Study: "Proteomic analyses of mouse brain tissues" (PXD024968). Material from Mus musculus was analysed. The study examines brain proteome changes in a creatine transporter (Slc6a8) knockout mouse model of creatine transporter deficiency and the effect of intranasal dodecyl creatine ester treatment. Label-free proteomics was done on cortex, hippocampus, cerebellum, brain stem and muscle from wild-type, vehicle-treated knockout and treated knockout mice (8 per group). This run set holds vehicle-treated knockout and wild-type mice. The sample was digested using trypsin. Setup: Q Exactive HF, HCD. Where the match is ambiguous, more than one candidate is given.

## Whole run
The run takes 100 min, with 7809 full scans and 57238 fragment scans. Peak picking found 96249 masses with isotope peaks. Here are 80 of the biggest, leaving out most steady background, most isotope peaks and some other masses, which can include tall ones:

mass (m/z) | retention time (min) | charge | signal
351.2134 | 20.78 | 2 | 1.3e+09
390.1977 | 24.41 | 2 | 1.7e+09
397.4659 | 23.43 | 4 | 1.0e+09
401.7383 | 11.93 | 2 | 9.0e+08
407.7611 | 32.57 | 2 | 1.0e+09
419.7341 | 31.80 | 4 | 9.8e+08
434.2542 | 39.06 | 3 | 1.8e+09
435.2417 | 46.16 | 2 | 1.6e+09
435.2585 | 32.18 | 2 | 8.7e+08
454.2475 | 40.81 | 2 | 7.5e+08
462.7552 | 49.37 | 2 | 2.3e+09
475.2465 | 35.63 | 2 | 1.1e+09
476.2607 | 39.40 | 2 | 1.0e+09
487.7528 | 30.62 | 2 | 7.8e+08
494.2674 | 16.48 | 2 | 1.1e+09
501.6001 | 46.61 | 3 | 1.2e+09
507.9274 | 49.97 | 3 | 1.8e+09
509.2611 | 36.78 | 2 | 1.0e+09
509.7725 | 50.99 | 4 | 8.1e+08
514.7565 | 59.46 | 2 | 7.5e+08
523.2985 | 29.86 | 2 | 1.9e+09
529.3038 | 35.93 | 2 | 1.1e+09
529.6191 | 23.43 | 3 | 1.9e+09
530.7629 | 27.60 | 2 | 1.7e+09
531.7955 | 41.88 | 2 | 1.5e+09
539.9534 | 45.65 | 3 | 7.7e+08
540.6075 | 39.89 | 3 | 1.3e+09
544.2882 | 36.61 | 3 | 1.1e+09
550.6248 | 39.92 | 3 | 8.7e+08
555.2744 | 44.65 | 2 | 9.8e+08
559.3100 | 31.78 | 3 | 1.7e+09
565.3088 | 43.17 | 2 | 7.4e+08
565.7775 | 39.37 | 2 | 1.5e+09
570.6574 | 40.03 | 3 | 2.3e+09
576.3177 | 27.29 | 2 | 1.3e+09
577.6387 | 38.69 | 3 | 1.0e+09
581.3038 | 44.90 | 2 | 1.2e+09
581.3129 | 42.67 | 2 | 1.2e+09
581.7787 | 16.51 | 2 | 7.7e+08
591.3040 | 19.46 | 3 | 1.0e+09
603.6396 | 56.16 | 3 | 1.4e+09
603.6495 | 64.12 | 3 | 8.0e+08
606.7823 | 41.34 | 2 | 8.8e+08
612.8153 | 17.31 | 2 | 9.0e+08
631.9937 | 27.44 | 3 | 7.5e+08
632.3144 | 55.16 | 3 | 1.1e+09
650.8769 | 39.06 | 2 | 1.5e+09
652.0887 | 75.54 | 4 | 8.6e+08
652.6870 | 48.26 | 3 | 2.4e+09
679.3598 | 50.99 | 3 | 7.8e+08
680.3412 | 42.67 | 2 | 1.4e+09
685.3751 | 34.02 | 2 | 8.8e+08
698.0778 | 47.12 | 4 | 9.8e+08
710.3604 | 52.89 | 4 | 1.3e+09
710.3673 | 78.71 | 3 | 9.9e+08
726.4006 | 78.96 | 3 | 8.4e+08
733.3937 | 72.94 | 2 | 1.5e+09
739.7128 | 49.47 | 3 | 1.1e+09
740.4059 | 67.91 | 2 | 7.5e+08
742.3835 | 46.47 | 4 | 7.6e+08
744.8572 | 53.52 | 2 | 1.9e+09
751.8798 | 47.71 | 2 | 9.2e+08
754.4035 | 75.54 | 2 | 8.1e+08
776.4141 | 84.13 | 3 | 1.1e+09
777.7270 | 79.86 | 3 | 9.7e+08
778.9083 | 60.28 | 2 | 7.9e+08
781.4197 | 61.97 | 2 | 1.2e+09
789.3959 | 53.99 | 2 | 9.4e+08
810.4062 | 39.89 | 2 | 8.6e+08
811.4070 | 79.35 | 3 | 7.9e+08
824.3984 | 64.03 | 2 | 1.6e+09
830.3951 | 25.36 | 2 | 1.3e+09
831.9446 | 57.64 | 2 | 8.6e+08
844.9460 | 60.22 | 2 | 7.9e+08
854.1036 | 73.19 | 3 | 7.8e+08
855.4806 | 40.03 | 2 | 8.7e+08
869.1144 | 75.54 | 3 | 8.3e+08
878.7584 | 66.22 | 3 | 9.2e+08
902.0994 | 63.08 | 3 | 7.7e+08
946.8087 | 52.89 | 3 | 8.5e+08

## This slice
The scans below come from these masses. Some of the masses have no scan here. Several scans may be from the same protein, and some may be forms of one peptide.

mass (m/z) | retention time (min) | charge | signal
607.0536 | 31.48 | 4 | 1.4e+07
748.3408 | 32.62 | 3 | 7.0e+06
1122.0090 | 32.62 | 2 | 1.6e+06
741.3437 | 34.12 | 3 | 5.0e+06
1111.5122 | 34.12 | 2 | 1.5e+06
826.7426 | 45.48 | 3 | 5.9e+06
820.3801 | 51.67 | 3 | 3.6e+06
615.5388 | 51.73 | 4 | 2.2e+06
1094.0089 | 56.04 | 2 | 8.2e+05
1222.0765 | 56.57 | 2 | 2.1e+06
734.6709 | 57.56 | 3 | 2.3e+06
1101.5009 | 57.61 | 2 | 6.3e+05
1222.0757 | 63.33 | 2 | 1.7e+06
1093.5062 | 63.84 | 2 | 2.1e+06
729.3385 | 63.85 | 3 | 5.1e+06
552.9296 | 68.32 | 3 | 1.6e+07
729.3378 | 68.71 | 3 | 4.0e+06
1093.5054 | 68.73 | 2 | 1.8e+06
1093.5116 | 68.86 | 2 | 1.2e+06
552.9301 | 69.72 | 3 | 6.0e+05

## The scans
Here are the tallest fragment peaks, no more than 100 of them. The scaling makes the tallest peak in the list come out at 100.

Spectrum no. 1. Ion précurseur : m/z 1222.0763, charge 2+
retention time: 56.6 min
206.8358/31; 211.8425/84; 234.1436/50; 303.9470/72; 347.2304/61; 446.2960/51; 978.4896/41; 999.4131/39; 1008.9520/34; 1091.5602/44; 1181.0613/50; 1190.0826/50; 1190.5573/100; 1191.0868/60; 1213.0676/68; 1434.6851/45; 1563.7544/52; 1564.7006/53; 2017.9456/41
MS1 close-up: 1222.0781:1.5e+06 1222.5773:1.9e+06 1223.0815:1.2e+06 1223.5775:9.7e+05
Peak assignments: 234.1436 -> y2 | 347.2304 -> y3 | 446.2960 -> y4 | 978.4896 -> y9 | 1091.5602 -> y10 | 1563.7544 -> y14 | 999.4131 -> b17²⁺ | 1213.0676 -> parent-H2O²⁺
First choice: EKSEM(+15.99)KMEIDDLASNMEVISK (prob. 50%); or EKSEMKM(+15.99)EIDDLASNMEVISK (prob. 40%)
Protein: Myosin-1 (Myh1, Q5SX40)

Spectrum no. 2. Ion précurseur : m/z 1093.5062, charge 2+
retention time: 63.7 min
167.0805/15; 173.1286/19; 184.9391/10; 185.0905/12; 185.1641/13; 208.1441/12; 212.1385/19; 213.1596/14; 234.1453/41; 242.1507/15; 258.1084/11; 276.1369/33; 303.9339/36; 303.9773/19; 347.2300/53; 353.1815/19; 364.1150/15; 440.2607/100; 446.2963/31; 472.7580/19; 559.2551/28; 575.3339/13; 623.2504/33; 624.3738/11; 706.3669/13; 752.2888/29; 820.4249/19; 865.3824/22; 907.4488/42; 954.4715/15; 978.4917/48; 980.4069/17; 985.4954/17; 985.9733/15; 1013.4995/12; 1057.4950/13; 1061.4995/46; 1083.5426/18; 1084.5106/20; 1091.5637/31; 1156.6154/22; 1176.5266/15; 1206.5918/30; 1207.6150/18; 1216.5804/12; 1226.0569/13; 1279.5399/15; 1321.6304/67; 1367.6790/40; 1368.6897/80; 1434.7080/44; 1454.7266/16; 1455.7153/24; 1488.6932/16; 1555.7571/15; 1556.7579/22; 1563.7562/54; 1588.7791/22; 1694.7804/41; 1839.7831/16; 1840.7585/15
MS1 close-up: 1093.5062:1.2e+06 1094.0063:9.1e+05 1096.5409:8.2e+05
Peak assignments: 234.1453 -> y2 | 347.2300 -> y3 | 446.2963 -> y4 | 575.3339 -> y5 | 706.3669 -> y6 | 820.4249 -> y7 | 907.4488 -> y8 | 978.4917 -> y9 | 1091.5637 -> y10 | 1206.5918 -> y11 | 1321.6304 -> y12 | 1434.7080 -> y13 | 1563.7562 -> y14 | 1694.7804 -> y15 | 364.1150 -> b3 | 623.2504 -> b5 | 752.2888 -> b6 | 865.3824 -> b7 | 980.4069 -> b8 | 1279.5399 -> b11 | 1839.7831 -> b16 | 559.2551 -> b5-CH4SO | 1061.4995 -> parent-CH4SO²⁺ | 1084.5106 -> parent-H2O²⁺ | 185.1641 -> internal VI-CO | 213.1596 -> internal VI | 276.1369 -> internal M(+15.99)K
First choice: SEM(+15.99)KMEIDDLASNMEVISK (prob. 99%)
Protein: Myosin-1 (Myh1, Q5SX40)

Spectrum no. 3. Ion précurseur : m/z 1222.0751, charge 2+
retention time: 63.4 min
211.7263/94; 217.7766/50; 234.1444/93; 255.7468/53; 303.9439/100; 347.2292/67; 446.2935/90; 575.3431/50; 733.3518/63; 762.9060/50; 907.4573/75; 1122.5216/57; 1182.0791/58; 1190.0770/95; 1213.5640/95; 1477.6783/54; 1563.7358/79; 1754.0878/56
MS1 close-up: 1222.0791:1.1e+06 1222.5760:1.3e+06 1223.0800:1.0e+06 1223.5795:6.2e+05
Relative to scan 2, this peptide measures about 257.14 Da heavier. Recurring here: that scan's y2, y3, y4, y5, y8 and y14. Shifted by that mass: that scan's b7 to 1122.5216 (b9 here).
Peak assignments: 234.1444 -> y2 | 347.2292 -> y3 | 446.2935 -> y4 | 575.3431 -> y5 | 907.4573 -> y8 | 1563.7358 -> y14 | 733.3518 -> b6 | 1122.5216 -> b9 | 1190.0770 -> parent-CH4SO²⁺ | 1213.5640 -> parent-NH3²⁺
First choice: EKSEMKM(+15.99)EIDDLASNMEVISK (prob. 65%); or EKSEM(+15.99)KMEIDDLASNMEVISK (prob. 25%)
Protein: Myosin-1 (Myh1, Q5SX40)

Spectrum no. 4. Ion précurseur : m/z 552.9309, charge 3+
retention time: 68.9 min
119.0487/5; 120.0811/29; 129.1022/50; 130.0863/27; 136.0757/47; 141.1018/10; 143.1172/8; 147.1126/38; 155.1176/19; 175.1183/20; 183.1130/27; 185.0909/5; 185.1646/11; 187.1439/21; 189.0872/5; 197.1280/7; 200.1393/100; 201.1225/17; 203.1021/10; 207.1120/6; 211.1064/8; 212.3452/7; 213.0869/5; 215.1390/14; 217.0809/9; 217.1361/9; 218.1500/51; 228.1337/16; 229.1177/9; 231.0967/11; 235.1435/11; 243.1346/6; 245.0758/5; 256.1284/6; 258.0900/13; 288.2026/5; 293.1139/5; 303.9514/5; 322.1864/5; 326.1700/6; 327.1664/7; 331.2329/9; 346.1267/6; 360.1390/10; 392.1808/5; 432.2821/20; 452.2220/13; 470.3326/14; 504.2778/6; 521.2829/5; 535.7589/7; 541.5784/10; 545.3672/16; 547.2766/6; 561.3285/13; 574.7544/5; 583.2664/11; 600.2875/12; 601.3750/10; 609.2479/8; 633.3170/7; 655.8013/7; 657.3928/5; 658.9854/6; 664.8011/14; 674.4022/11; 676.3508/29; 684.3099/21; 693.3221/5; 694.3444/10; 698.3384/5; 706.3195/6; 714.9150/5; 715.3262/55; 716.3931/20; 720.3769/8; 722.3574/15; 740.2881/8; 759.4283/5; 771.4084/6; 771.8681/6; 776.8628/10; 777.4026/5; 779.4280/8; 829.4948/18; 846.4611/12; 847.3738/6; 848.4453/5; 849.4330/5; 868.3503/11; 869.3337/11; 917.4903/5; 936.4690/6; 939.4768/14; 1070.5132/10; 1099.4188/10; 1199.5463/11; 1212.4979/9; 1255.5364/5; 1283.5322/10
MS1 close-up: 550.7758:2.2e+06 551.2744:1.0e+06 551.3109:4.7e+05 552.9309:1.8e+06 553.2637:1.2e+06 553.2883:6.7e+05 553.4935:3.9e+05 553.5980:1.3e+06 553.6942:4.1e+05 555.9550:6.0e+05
Peak assignments: none made
First choice: no reliable match

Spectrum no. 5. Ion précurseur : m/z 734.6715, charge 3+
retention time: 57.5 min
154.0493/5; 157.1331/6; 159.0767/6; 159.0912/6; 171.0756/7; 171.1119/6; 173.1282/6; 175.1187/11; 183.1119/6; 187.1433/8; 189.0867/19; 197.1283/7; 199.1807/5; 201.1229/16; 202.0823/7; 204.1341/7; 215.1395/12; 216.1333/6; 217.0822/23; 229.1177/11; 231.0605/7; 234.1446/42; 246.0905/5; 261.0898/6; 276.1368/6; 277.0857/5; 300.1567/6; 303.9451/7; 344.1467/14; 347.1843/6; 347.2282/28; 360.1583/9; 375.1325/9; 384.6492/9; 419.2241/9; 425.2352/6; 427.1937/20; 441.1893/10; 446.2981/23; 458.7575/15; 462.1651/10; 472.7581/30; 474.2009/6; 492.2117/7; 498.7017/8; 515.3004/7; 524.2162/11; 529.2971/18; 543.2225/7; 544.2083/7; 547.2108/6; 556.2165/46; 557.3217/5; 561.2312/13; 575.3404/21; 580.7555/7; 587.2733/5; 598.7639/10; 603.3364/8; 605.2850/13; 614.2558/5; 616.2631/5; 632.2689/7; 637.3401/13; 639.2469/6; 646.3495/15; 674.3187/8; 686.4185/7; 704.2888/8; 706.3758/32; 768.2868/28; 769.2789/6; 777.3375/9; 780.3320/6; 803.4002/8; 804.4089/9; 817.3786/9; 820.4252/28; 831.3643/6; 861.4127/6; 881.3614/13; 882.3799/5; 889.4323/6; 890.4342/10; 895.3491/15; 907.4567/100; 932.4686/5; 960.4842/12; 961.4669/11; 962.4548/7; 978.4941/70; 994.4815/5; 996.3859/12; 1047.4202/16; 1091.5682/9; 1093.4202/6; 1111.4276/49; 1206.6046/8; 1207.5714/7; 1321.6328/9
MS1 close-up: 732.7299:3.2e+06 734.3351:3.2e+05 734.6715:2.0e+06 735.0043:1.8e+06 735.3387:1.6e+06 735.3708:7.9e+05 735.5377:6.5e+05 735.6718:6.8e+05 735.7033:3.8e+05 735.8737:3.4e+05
Compared with scan 2, the neutral mass is about 15.99 Da heavier. The peaks in common include scan 2's y5, y6, y7, y8, y9, y10, y11 and y12. Shifted by that mass: that scan's b5 to 639.2469, b6 to 768.2868, b7 to 881.3614, b8 to 996.3859.
Peak assignments: 234.1446 -> y2 | 347.2282 -> y3 | 446.2981 -> y4 | 575.3404 -> y5 | 706.3758 -> y6 | 820.4252 -> y7 | 907.4567 -> y8 | 978.4941 -> y9 | 1091.5682 -> y10 | 1206.6046 -> y11 | 1321.6328 -> y12 | 217.0822 -> b2 | 492.2117 -> b4 | 639.2469 -> b5 | 768.2868 -> b6 | 384.6492 -> b6²⁺ | 881.3614 -> b7 | 441.1893 -> b7²⁺ | 996.3859 -> b8 | 498.7017 -> b8²⁺ | 1111.4276 -> b9 | 556.2165 -> b9²⁺ | 216.1333 -> y2-H2O | 215.1395 -> y4-NH3²⁺ | 557.3217 -> y5-H2O | 803.4002 -> y7-NH3 | 889.4323 -> y8-H2O | 890.4342 -> y8-NH3 | 960.4842 -> y9-H2O | 961.4669 -> y9-NH3 | 474.2009 -> b4-H2O | 704.2888 -> b6-CH4SO | 817.3786 -> b7-CH4SO | 1093.4202 -> b9-H2O | 547.2108 -> b9-H2O²⁺ | 189.0867 -> a2 | 159.0767 -> internal AS | 173.1282 -> internal IS-CO | 183.1119 -> internal IS-H2O | 201.1229 -> internal IS | 202.0823 -> internal SN | 229.1177 -> internal ID | 231.0605 -> internal DD | 246.0905 -> internal NM | 261.0898 -> internal ME | 276.1368 -> internal M(+15.99)K | 277.0857 -> internal EM(+15.99) | 300.1567 -> internal DLA | 344.1467 -> internal IDD | 360.1583 -> internal MEV | 375.1325 -> internal NME | 462.1651 -> internal SNME
First choice: SEM(+15.99)KM(+15.99)EIDDLASNMEVISK (prob. 99%)
Protein: Myosin-1 (Myh1, Q5SX40)

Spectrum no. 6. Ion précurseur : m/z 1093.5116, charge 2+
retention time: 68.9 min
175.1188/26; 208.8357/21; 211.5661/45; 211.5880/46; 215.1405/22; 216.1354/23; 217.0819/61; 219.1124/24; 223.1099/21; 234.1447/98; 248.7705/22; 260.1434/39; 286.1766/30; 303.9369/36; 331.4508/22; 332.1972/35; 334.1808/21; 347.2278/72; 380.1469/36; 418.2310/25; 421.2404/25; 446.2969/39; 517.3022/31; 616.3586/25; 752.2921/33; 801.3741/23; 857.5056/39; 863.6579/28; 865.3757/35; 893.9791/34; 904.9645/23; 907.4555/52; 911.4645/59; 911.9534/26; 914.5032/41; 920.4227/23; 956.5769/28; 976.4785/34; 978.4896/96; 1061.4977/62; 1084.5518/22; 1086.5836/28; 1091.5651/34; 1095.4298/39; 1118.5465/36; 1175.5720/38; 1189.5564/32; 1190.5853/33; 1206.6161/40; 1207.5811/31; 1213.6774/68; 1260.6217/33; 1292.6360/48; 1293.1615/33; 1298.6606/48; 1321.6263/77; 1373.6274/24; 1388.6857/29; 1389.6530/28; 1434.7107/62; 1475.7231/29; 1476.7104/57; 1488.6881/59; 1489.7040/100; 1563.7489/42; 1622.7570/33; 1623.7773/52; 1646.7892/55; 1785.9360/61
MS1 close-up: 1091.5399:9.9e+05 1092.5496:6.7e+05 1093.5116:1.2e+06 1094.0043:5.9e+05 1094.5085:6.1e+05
Peak assignments: 234.1447 -> y2 | 347.2278 -> y3 | 446.2969 -> y4 | 907.4555 -> y8 | 978.4896 -> y9 | 1091.5651 -> y10 | 1321.6263 -> y12 | 1434.7107 -> y13 | 1563.7489 -> y14 | 911.9534 -> y16²⁺ | 217.0819 -> b2 | 752.2921 -> b6 | 865.3757 -> b7 | 1095.4298 -> b9 | 216.1354 -> y2-H2O | 801.3741 -> b7-CH4SO | 1061.4977 -> parent-CH4SO²⁺
First choice: SEM(+15.99)KMEIDDLASNMEVISK (prob. 45%); or SEMKM(+15.99)EIDDLASNMEVISK (prob. 40%)
Protein: Myosin-1 (Myh1, Q5SX40)

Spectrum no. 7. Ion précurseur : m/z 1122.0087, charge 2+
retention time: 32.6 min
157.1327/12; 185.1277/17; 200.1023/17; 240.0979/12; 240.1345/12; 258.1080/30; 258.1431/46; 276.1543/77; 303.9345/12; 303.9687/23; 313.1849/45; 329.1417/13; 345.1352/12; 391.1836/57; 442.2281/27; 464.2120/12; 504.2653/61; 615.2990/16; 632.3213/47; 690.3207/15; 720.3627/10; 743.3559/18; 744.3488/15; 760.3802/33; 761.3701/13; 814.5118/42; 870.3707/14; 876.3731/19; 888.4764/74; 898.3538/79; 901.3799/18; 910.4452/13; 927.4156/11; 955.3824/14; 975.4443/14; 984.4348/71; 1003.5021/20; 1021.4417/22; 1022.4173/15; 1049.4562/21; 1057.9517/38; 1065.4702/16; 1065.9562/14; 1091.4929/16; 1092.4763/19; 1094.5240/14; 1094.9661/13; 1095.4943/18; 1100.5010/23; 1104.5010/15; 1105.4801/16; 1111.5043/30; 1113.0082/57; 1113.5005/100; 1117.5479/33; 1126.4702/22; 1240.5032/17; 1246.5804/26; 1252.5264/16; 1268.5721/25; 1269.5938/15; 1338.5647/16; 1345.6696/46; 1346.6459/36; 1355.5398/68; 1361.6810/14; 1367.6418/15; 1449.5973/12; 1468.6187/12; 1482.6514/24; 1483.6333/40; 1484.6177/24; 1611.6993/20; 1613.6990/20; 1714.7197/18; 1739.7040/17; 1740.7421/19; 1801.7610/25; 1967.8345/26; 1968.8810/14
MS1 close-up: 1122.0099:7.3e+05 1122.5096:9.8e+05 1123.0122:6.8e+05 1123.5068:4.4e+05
Peak assignments: 276.1543 -> y2 | 391.1836 -> y3 | 504.2653 -> y4 | 632.3213 -> y5 | 760.3802 -> y6 | 888.4764 -> y7 | 1003.5021 -> y8 | 1117.5479 -> y9 | 1268.5721 -> y10 | 1367.6418 -> y11 | 1482.6514 -> y12 | 1613.6990 -> y13 | 1801.7610 -> y15 | 901.3799 -> y15²⁺ | 1065.4702 -> y18²⁺ | 185.1277 -> b2 | 313.1849 -> b3 | 442.2281 -> b4 | 876.3731 -> b8 | 975.4443 -> b9 | 1126.4702 -> b10 | 1240.5032 -> b11 | 1355.5398 -> b12 | 1483.6333 -> b13 | 1611.6993 -> b14 | 870.3707 -> b15²⁺ | 1967.8345 -> b17 | 984.4348 -> b17²⁺ | 258.1431 -> y2-H2O | 615.2990 -> y5-NH3 | 743.3559 -> y6-NH3 | 1100.5010 -> y9-NH3 | 1021.4417 -> y17-NH3²⁺ | 157.1327 -> a2 | 1113.0082 -> parent-H2O²⁺ | 1113.5005 -> parent-NH3²⁺ | 200.1023 -> internal AQ | 240.0979 -> internal QE-H2O | 258.1080 -> internal QE | 329.1417 -> internal AQE
First choice: LAQESTMDVENDKQQLDEK with a sodium ion in place of a proton (+21.982 Da); the site is not settled (prob. 90%)
Protein: Myosin-1 (Myh1, Q5SX40)

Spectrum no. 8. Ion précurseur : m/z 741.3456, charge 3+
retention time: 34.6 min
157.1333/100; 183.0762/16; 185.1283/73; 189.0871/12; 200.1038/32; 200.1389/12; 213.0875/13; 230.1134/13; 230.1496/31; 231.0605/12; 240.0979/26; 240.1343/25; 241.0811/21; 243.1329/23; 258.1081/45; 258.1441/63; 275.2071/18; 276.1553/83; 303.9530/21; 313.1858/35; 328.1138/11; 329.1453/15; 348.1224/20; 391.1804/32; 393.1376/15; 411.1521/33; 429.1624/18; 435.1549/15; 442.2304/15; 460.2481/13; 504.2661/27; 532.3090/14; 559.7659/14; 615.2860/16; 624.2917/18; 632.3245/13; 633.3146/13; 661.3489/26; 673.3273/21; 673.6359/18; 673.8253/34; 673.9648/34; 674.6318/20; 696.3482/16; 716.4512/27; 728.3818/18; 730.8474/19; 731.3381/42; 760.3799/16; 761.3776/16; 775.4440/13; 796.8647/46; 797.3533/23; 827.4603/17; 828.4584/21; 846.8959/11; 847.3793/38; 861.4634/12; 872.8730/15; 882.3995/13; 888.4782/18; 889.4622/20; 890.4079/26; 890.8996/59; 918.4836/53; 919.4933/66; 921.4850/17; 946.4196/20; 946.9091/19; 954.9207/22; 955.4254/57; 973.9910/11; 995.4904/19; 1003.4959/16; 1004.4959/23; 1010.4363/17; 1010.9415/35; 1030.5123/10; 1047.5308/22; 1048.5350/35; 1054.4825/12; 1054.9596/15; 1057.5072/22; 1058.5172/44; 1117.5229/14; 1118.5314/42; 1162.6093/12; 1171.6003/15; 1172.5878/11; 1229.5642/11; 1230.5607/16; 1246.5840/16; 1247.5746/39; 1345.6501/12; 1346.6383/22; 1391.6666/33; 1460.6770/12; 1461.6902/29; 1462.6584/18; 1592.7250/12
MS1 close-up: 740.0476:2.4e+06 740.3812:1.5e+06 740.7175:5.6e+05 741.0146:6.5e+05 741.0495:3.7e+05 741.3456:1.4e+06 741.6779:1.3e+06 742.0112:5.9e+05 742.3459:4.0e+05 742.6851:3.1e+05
Compared with scan 7, the neutral mass is about 20.99 Da lighter. Shared peaks include that scan's b4, y2, y3, y4, y5, y6, y7 and y8. Shifted by that mass: scan 7's b13 to 1462.6584, y10 to 1247.5746, y11 to 1346.6383, y12 to 1461.6902, y13 to 1592.7250.
Peak assignments: 276.1553 -> y2 | 391.1804 -> y3 | 504.2661 -> y4 | 632.3245 -> y5 | 760.3799 -> y6 | 888.4782 -> y7 | 1003.4959 -> y8 | 1118.5314 -> y9 | 559.7659 -> y9²⁺ | 1247.5746 -> y10 | 624.2917 -> y10²⁺ | 1346.6383 -> y11 | 673.8253 -> y11²⁺ | 1461.6902 -> y12 | 731.3381 -> y12²⁺ | 1592.7250 -> y13 | 796.8647 -> y13²⁺ | 847.3793 -> y14²⁺ | 890.8996 -> y15²⁺ | 955.4254 -> y16²⁺ | 1054.9596 -> y18²⁺ | 185.1283 -> b2 | 313.1858 -> b3 | 442.2304 -> b4 | 1462.6584 -> b13 | 258.1441 -> y2-H2O | 1229.5642 -> y10-H2O | 1230.5607 -> y10-NH3 | 615.2860 -> y10-H2O²⁺ | 882.3995 -> y15-NH3²⁺ | 946.4196 -> y16-H2O²⁺ | 946.9091 -> y16-NH3²⁺ | 1010.4363 -> y17-H2O²⁺ | 1010.9415 -> y17-NH3²⁺ | 157.1333 -> a2 | 189.0871 -> internal ST | 200.1038 -> internal AQ | 230.1134 -> internal QE-CO | 231.0605 -> internal N(+0.98)D | 240.0979 -> internal QE-H2O | 258.1081 -> internal QE | 329.1453 -> internal AQE | 348.1224 -> internal TMD | 435.1549 -> internal STMD
First choice: LAQESTMDVEN(+0.98)DKQQLDEK (prob. 70%); or LAQESTMDVENDKQ(+0.98)QLDEK (prob. 20%); or LAQESTMDVENDKQQ(+0.98)LDEK (prob. 5%)
Protein: Myosin-1 (Myh1, Q5SX40)

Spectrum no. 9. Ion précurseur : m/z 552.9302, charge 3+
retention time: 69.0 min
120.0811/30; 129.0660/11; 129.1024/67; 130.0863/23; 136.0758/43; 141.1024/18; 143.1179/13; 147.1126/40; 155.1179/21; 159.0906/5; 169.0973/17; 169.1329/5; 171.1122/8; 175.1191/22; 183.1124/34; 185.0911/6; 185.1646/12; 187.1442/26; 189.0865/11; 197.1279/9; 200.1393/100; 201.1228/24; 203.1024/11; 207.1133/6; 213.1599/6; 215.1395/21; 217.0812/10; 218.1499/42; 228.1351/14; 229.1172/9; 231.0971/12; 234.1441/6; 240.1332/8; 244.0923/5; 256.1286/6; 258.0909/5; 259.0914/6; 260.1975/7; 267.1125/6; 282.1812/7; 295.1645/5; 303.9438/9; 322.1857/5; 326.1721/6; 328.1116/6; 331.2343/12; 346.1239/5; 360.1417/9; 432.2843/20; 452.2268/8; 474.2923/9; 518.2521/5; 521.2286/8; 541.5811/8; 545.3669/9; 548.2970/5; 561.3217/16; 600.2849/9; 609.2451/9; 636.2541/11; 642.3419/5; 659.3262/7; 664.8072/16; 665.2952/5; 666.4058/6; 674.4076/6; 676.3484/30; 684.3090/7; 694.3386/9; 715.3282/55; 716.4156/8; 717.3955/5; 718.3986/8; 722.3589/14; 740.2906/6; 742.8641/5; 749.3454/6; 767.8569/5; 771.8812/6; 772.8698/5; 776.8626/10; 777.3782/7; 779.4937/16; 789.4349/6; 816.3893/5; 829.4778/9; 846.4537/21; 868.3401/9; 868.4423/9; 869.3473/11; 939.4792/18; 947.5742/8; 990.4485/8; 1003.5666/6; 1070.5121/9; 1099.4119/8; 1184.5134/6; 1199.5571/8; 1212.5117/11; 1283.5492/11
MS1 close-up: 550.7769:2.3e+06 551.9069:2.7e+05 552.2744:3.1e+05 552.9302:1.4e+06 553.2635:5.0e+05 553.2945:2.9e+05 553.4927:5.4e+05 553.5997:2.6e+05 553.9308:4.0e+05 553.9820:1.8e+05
Peak assignments: 147.1126 -> y1 | 218.1499 -> y2 | 331.2343 -> y3 | 432.2843 -> y4 | 561.3217 -> y5 | 676.3484 -> y6 | 789.4349 -> y7 | 846.4537 -> y8 | 1199.5571 -> y11 | 600.2849 -> y11²⁺ | 664.8072 -> y12²⁺ | 715.3282 -> y13²⁺ | 771.8812 -> y14²⁺ | 228.1351 -> b2 | 609.2451 -> b5 | 740.2906 -> b6 | 868.3401 -> b8 | 129.1024 -> y1-H2O | 130.0863 -> y1-NH3 | 201.1228 -> y2-NH3 | 659.3262 -> y6-NH3 | 200.1393 -> a2 | 328.1116 -> internal DET-H2O | 346.1239 -> internal DET
First choice: NLTEEMAGLDETIAK and a sodium ion in place of a proton (+21.982 Da), position not fixed by the fragments (prob. 90%)
Protein: Myosin-1 (Myh1, Q5SX40) (or a close relative)

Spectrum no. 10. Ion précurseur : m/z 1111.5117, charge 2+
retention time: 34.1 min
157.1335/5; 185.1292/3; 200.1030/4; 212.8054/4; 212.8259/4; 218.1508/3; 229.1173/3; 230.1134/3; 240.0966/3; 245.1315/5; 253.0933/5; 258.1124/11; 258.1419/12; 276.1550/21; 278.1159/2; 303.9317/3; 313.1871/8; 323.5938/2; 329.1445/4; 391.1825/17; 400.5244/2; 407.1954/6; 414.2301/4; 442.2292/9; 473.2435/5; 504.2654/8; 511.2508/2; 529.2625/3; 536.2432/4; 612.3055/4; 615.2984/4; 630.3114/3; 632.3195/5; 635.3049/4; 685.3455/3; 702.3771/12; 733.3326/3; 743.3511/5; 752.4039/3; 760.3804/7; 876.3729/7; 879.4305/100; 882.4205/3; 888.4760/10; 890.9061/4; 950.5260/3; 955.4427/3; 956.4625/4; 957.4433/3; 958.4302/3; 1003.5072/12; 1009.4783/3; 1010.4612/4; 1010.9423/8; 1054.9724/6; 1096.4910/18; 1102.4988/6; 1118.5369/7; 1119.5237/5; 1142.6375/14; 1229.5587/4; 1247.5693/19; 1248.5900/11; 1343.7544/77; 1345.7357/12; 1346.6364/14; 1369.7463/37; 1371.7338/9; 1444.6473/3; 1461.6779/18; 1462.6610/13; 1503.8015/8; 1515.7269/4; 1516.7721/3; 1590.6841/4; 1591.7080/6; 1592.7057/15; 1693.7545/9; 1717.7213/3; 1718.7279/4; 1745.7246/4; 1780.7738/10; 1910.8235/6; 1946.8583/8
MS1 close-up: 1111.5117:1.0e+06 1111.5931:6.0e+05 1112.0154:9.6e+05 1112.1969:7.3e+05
Against scan 7, this peptide measures about 20.99 Da lighter. Recurring here: scan 7's b8, y2, y3, y4, y5, y6, y7 and y8. Moved by the same mass: scan 7's b13 to 1462.6610, b14 to 1590.6841, b17 to 1946.8583, y10 to 1247.5693, y11 to 1346.6364.
Peak assignments: 276.1550 -> y2 | 391.1825 -> y3 | 504.2654 -> y4 | 632.3195 -> y5 | 760.3804 -> y6 | 888.4760 -> y7 | 1003.5072 -> y8 | 1118.5369 -> y9 | 1247.5693 -> y10 | 1346.6364 -> y11 | 1461.6779 -> y12 | 1592.7057 -> y13 | 1693.7545 -> y14 | 1780.7738 -> y15 | 890.9061 -> y15²⁺ | 1054.9724 -> y18²⁺ | 185.1292 -> b2 | 313.1871 -> b3 | 442.2292 -> b4 | 529.2625 -> b5 | 630.3114 -> b6 | 876.3729 -> b8 | 1462.6610 -> b13 | 1590.6841 -> b14 | 1718.7279 -> b15 | 1946.8583 -> b17 | 258.1419 -> y2-H2O | 615.2984 -> y5-NH3 | 1229.5587 -> y10-H2O | 1010.4612 -> y17-H2O²⁺ | 1010.9423 -> y17-NH3²⁺ | 511.2508 -> b5-H2O | 612.3055 -> b6-H2O | 743.3511 -> b7-H2O | 957.4433 -> b9-H2O | 958.4302 -> b9-NH3 | 1444.6473 -> b13-H2O | 157.1335 -> a2 | 1102.4988 -> parent-H2O²⁺ | 200.1030 -> internal AQ | 229.1173 -> internal VE | 329.1445 -> internal AQE
First choice: LAQESTMDVEN(+0.98)DKQQLDEK (prob. 99%)
Protein: Myosin-1 (Myh1, Q5SX40)

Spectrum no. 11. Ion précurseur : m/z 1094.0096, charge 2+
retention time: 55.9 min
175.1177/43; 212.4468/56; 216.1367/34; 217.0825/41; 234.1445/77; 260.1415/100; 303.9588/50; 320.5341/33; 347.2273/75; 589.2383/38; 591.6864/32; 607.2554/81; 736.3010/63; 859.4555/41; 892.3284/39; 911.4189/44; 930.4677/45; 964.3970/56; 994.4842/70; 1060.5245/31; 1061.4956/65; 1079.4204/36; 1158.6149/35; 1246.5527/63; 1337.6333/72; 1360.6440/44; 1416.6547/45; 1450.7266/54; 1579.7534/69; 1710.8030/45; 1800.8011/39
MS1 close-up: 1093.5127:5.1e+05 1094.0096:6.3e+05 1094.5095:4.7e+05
Peak assignments: 234.1445 -> y2 | 347.2273 -> y3 | 994.4842 -> y9 | 1337.6333 -> y12 | 1450.7266 -> y13 | 1579.7534 -> y14 | 1710.8030 -> y15 | 217.0825 -> b2 | 607.2554 -> b5 | 736.3010 -> b6 | 964.3970 -> b8 | 1079.4204 -> b9 | 216.1367 -> y2-H2O | 859.4555 -> y8-CH4SO | 911.4189 -> y16-NH3²⁺ | 589.2383 -> b5-H2O | 1246.5527 -> b11-NH3 | 260.1415 -> internal MK
First choice: SEMKMEIDDLASNM(+15.99)EVISK as its M+1 isotope (prob. 99%)
Protein: Myosin-1 (Myh1, Q5SX40)

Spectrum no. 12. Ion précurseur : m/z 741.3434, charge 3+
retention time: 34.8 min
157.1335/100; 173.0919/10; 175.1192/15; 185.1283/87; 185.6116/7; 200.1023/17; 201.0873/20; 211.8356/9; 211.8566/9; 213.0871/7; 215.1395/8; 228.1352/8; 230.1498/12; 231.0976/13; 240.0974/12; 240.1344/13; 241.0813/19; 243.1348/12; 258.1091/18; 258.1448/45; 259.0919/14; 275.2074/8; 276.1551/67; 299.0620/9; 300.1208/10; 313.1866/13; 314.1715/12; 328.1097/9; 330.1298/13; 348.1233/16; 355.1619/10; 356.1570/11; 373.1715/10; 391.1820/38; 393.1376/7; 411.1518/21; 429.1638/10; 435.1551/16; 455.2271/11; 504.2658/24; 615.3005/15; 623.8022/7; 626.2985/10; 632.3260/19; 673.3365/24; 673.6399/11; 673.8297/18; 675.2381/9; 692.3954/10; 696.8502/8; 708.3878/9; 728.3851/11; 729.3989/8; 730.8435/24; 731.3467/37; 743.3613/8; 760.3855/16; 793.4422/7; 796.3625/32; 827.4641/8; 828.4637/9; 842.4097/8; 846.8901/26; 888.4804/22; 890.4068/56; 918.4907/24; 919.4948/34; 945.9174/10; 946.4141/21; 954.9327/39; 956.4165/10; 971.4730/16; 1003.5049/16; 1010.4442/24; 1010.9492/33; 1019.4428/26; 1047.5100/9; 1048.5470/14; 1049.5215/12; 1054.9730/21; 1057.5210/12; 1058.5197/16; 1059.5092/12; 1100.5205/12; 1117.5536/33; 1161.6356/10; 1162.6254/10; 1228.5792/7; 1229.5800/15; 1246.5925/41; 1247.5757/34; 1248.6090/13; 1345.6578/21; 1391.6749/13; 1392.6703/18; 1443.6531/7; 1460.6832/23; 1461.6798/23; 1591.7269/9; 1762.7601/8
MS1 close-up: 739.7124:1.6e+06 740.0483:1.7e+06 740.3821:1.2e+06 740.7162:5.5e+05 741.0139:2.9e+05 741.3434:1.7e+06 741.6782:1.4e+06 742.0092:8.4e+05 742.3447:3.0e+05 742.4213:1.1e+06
The same neutral mass as scan 10, at another charge. A modification may sit on another residue here, which would move the fragments between the two sites. The peaks in common include scan 10's y2, y3, y4, y5, y6, y7, y8 and y18²⁺.
Peak assignments: 276.1551 -> y2 | 391.1820 -> y3 | 504.2658 -> y4 | 632.3260 -> y5 | 760.3855 -> y6 | 888.4804 -> y7 | 1003.5049 -> y8 | 1117.5536 -> y9 | 1246.5925 -> y10 | 623.8022 -> y10²⁺ | 1345.6578 -> y11 | 673.3365 -> y11²⁺ | 1460.6832 -> y12 | 730.8435 -> y12²⁺ | 1591.7269 -> y13 | 796.3625 -> y13²⁺ | 846.8901 -> y14²⁺ | 890.4068 -> y15²⁺ | 954.9327 -> y16²⁺ | 1019.4428 -> y17²⁺ | 1054.9730 -> y18²⁺ | 185.1283 -> b2 | 314.1715 -> b3 | 258.1448 -> y2-H2O | 373.1715 -> y3-H2O | 615.3005 -> y5-NH3 | 743.3613 -> y6-NH3 | 1100.5205 -> y9-NH3 | 1228.5792 -> y10-H2O | 1443.6531 -> y12-NH3 | 945.9174 -> y16-H2O²⁺ | 946.4141 -> y16-NH3²⁺ | 1010.4442 -> y17-H2O²⁺ | 157.1335 -> a2 | 173.0919 -> internal AQ(+0.98)-CO | 201.0873 -> internal AQ(+0.98) | 231.0976 -> internal Q(+0.98)E-CO | 241.0813 -> internal Q(+0.98)E-H2O | 259.0919 -> internal Q(+0.98)E | 330.1298 -> internal AQ(+0.98)E | 348.1233 -> internal TMD | 435.1551 -> internal STMD | 731.3467 -> y12²⁺ M+1 | 1010.9492 -> y17-H2O²⁺ M+1 | 1461.6798 -> y12 M+1
First choice: LAQ(+0.98)ESTMDVENDKQQLDEK (prob. 98%)
Protein: Myosin-1 (Myh1, Q5SX40)

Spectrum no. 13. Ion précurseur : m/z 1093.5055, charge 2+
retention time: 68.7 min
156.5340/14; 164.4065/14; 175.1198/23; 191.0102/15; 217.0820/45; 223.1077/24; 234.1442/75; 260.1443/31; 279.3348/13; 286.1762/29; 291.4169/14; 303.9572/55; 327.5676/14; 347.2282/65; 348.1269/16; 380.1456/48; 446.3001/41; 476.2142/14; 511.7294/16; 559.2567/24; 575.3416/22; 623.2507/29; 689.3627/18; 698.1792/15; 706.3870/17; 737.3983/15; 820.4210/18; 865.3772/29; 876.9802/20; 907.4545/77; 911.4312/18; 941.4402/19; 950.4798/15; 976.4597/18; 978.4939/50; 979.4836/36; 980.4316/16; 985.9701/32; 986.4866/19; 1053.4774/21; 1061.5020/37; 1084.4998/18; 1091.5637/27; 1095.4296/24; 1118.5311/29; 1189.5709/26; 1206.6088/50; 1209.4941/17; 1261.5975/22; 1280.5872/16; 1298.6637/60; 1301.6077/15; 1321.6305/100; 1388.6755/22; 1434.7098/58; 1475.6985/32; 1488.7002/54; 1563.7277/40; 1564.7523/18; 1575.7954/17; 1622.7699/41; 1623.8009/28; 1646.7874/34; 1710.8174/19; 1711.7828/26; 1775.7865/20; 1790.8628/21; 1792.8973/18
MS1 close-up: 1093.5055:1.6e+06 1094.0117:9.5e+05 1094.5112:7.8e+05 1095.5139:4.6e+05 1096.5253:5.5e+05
Same precursor as scan 2, but 5 min later. A modification may sit on another residue here, which would move the fragments between the two sites. Shared peaks include that scan's y5, y7, y8, y9, y10, y11, y12 and y13.
Peak assignments: 234.1442 -> y2 | 347.2282 -> y3 | 446.3001 -> y4 | 575.3416 -> y5 | 706.3870 -> y6 | 820.4210 -> y7 | 907.4545 -> y8 | 978.4939 -> y9 | 1091.5637 -> y10 | 1206.6088 -> y11 | 1321.6305 -> y12 | 1434.7098 -> y13 | 217.0820 -> b2 | 348.1269 -> b3 | 476.2142 -> b4 | 623.2507 -> b5 | 865.3772 -> b7 | 1095.4296 -> b9 | 689.3627 -> y6-NH3 | 1189.5709 -> y11-NH3 | 1646.7874 -> y15-CH4SO | 911.4312 -> y16-NH3²⁺ | 976.4597 -> y17-H2O²⁺ | 559.2567 -> b5-CH4SO | 1775.7865 -> b16-CH4SO | 1061.5020 -> parent-CH4SO²⁺ | 1084.4998 -> parent-H2O²⁺ | 260.1443 -> internal MK
First choice: SEMKM(+15.99)EIDDLASNMEVISK (prob. 99%)
Protein: Myosin-1 (Myh1, Q5SX40)

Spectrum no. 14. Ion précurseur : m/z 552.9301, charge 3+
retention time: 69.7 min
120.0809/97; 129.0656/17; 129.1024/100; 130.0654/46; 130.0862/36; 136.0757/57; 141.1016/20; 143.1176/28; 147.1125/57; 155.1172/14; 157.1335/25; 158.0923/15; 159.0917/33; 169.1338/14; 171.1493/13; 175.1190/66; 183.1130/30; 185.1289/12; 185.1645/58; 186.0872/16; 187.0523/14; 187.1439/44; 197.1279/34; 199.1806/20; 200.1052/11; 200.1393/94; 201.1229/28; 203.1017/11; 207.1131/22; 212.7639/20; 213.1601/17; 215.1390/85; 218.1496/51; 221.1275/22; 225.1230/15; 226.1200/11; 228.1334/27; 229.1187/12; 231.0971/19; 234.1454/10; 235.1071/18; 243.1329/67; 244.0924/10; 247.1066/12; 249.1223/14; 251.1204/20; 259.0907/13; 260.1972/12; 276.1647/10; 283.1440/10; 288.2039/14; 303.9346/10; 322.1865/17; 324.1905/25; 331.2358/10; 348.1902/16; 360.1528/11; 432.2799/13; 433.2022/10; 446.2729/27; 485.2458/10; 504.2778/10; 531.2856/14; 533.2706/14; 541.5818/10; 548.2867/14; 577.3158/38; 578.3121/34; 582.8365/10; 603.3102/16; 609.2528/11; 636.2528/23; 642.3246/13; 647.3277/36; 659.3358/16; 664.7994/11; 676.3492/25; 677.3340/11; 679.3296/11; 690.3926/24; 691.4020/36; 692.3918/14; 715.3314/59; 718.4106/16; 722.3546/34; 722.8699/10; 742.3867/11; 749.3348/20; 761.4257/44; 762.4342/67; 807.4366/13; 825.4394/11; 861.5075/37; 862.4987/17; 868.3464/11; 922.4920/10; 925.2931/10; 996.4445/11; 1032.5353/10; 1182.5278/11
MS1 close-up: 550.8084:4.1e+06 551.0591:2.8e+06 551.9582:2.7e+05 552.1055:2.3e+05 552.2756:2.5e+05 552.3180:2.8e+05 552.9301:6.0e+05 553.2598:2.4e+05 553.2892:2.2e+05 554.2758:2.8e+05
Same precursor as scan 9. A modification may sit on another residue here, which would move the fragments between the two sites. The peaks in common include that scan's b8, y1, y2, y3, y4, y6, y12²⁺ and y13²⁺.
Peak assignments: 147.1125 -> y1 | 218.1496 -> y2 | 331.2358 -> y3 | 432.2799 -> y4 | 676.3492 -> y6 | 664.7994 -> y12²⁺ | 715.3314 -> y13²⁺ | 228.1334 -> b2 | 609.2528 -> b5 | 868.3464 -> b8 | 129.1024 -> y1-H2O | 130.0862 -> y1-NH3 | 201.1229 -> y2-NH3 | 200.1393 -> a2
First choice: NLTEEMAGLDETIAK with a sodium ion in place of a proton (+21.982 Da); the site is not settled (prob. 90%)
Protein: Myosin-1 (Myh1, Q5SX40) (or a close relative)

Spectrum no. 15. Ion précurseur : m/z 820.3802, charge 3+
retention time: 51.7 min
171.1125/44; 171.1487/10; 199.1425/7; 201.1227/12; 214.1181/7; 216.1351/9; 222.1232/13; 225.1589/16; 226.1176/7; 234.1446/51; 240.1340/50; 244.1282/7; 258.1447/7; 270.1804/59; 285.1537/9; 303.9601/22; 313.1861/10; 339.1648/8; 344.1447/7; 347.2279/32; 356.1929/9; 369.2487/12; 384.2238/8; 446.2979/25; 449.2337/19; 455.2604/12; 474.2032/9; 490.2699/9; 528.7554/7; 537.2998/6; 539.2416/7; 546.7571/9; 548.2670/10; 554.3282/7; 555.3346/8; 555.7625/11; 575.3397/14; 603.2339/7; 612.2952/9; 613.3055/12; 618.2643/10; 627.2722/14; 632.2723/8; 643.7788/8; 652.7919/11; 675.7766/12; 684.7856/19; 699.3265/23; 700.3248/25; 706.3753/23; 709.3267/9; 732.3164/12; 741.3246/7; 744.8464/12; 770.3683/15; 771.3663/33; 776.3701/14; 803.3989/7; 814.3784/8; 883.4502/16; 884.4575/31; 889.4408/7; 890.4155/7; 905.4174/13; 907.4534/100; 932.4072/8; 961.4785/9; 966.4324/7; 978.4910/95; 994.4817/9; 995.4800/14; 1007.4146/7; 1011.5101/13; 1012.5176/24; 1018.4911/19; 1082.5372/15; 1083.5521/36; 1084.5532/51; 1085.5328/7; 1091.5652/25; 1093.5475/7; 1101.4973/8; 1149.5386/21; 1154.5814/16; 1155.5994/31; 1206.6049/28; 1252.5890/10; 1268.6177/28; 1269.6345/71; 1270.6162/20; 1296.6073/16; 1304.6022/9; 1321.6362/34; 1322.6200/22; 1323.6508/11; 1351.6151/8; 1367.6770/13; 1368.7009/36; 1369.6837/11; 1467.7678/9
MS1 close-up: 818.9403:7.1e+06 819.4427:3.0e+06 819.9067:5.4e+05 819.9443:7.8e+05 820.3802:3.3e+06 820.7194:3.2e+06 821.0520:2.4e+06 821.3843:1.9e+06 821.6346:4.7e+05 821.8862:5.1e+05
Against scan 5, this peptide measures about 257.13 Da heavier. Shared peaks include that scan's y4, y5, y6, y8, y9, y10, y11 and y12. Moved by the same mass, divided by the ion's charge: that scan's b8²⁺ to 627.2722 (b10²⁺ here), b9²⁺ to 684.7856 (b11²⁺ here).
Peak assignments: 234.1446 -> y2 | 347.2279 -> y3 | 446.2979 -> y4 | 575.3397 -> y5 | 706.3753 -> y6 | 907.4534 -> y8 | 978.4910 -> y9 | 1091.5652 -> y10 | 1206.6049 -> y11 | 1321.6362 -> y12 | 1101.4973 -> y19²⁺ | 258.1447 -> b2 | 627.2722 -> b10²⁺ | 684.7856 -> b11²⁺ | 741.3246 -> b12²⁺ | 1007.4146 -> b17²⁺ | 216.1351 -> y2-H2O | 803.3989 -> y7-NH3 | 889.4408 -> y8-H2O | 890.4155 -> y8-NH3 | 1304.6022 -> y12-NH3 | 240.1340 -> b2-H2O | 732.3164 -> b6-NH3 | 618.2643 -> b10-H2O²⁺ | 675.7766 -> b11-H2O²⁺ | 814.3784 -> parent-H2O³⁺ | 344.1447 -> internal IDD | 474.2032 -> internal NMEV
First choice: EKSEM(+15.99)KM(+15.99)EIDDLASNMEVISK (prob. 99%)
Protein: Myosin-1 (Myh1, Q5SX40)
Probably co-isolated: VDKFMIELDGTENK, 2+, precursor 819.91. Ions: 548.2670 -> y5 | 905.4174 -> y8 | 1149.5386 -> y10 | 1296.6073 -> y11

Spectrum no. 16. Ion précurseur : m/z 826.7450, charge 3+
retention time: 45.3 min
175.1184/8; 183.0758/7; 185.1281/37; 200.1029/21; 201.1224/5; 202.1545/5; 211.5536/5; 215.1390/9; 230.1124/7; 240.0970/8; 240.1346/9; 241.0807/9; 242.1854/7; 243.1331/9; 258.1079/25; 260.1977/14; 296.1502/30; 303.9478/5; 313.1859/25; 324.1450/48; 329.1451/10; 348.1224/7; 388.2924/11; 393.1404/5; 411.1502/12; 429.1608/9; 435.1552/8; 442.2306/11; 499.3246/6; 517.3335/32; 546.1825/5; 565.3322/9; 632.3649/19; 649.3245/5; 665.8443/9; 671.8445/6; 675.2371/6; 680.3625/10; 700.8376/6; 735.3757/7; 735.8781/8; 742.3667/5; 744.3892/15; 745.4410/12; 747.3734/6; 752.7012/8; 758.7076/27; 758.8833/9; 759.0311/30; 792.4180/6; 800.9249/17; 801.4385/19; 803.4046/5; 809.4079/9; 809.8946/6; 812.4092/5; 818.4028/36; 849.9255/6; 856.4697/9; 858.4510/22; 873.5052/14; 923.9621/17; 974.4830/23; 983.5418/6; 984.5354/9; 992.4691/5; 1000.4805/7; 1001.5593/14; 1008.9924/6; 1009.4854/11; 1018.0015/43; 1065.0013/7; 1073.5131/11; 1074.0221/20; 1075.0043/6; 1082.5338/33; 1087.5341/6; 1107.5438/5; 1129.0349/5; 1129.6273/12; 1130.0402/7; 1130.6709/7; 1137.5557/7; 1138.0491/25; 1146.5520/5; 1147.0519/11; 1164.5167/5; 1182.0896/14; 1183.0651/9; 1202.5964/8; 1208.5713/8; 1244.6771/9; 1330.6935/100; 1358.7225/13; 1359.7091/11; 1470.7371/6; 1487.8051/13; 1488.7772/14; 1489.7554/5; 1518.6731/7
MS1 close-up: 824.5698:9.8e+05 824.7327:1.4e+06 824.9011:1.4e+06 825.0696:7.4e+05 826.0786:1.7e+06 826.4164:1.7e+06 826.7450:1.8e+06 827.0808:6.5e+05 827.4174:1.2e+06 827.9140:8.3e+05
Against scan 7, this peptide measures about 235.21 Da heavier. Recurring here: scan 7's b2, b3 and b4. Moved by the same mass, divided by the ion's charge: that scan's y18²⁺ to 1183.0651 (y20²⁺ here).
Peak assignments: 260.1977 -> y2 | 388.2924 -> y3 | 517.3335 -> y4 | 632.3649 -> y5 | 745.4410 -> y6 | 873.5052 -> y7 | 1001.5593 -> y8 | 565.3322 -> y9²⁺ | 1244.6771 -> y10 | 1358.7225 -> y11 | 744.3892 -> y12²⁺ | 1183.0651 -> y20²⁺ | 185.1281 -> b2 | 313.1859 -> b3 | 442.2306 -> b4 | 242.1854 -> y2-H2O | 499.3246 -> y4-H2O | 856.4697 -> y7-NH3 | 983.5418 -> y8-H2O | 984.5354 -> y8-NH3 | 1470.7371 -> y12-NH3 | 735.3757 -> y12-H2O²⁺ | 735.8781 -> y12-NH3²⁺ | 1075.0043 -> y18-NH3²⁺ | 329.1451 -> internal AQE
First choice: LAQESTM(+15.99)DVENDKQQLDEKLK (prob. 90%)
Protein: Myosin-1 (Myh1, Q5SX40)

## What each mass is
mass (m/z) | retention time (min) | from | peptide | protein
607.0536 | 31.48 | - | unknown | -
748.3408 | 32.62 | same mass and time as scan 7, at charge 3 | LAQESTMDVENDKQQLDEK and a sodium ion in place of a proton (+21.982 Da), position not fixed by the fragments | Myh1
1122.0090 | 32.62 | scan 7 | LAQESTMDVENDKQQLDEK with a sodium ion in place of a proton (+21.982 Da) (unlocalised) | Myh1
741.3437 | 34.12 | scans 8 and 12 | LAQ(+0.98)ESTMDVENDKQQLDEK | Myh1
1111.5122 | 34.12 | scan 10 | LAQESTMDVEN(+0.98)DKQQLDEK | Myh1
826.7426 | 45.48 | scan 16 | LAQESTM(+15.99)DVENDKQQLDEKLK | Myh1
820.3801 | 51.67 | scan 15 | EKSEM(+15.99)KM(+15.99)EIDDLASNMEVISK | Myh1
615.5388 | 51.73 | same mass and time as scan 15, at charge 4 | EKSEM(+15.99)KM(+15.99)EIDDLASNMEVISK | Myh1
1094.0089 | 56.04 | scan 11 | SEMKMEIDDLASNM(+15.99)EVISK as its M+1 isotope | Myh1
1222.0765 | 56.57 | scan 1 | EKSEM(+15.99)KMEIDDLASNMEVISK (site uncertain) | Myh1
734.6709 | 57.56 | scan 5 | SEM(+15.99)KM(+15.99)EIDDLASNMEVISK | Myh1
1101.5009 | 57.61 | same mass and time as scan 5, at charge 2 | SEM(+15.99)KM(+15.99)EIDDLASNMEVISK | Myh1
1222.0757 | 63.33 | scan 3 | EKSEMKM(+15.99)EIDDLASNMEVISK (site uncertain) | Myh1
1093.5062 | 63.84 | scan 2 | SEM(+15.99)KMEIDDLASNMEVISK | Myh1
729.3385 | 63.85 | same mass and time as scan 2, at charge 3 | SEM(+15.99)KMEIDDLASNMEVISK | Myh1
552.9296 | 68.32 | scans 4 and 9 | NLTEEMAGLDETIAK + a sodium ion in place of a proton (+21.982 Da) (site open) | Myh1 (or a close relative)
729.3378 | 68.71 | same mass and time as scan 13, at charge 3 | SEMKM(+15.99)EIDDLASNMEVISK | Myh1
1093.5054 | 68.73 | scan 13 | SEMKM(+15.99)EIDDLASNMEVISK | Myh1
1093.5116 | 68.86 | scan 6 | SEM(+15.99)KMEIDDLASNMEVISK (site uncertain) | Myh1
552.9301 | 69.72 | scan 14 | NLTEEMAGLDETIAK plus a sodium ion in place of a proton (+21.982 Da), site not determined | Myh1 (or a close relative)

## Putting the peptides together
- Scans 1, 2, 3, 5, 6, 7, 8, 9, 10, 11, 12, 13, 14, 15 and 16: 5 peptides of Myosin-1 (Myh1, Q5SX40). These scans cover residues 984-998, 1068-1088 and 1227-1247 of its 1942 residues. 1 of the peptides could also come from a close relative.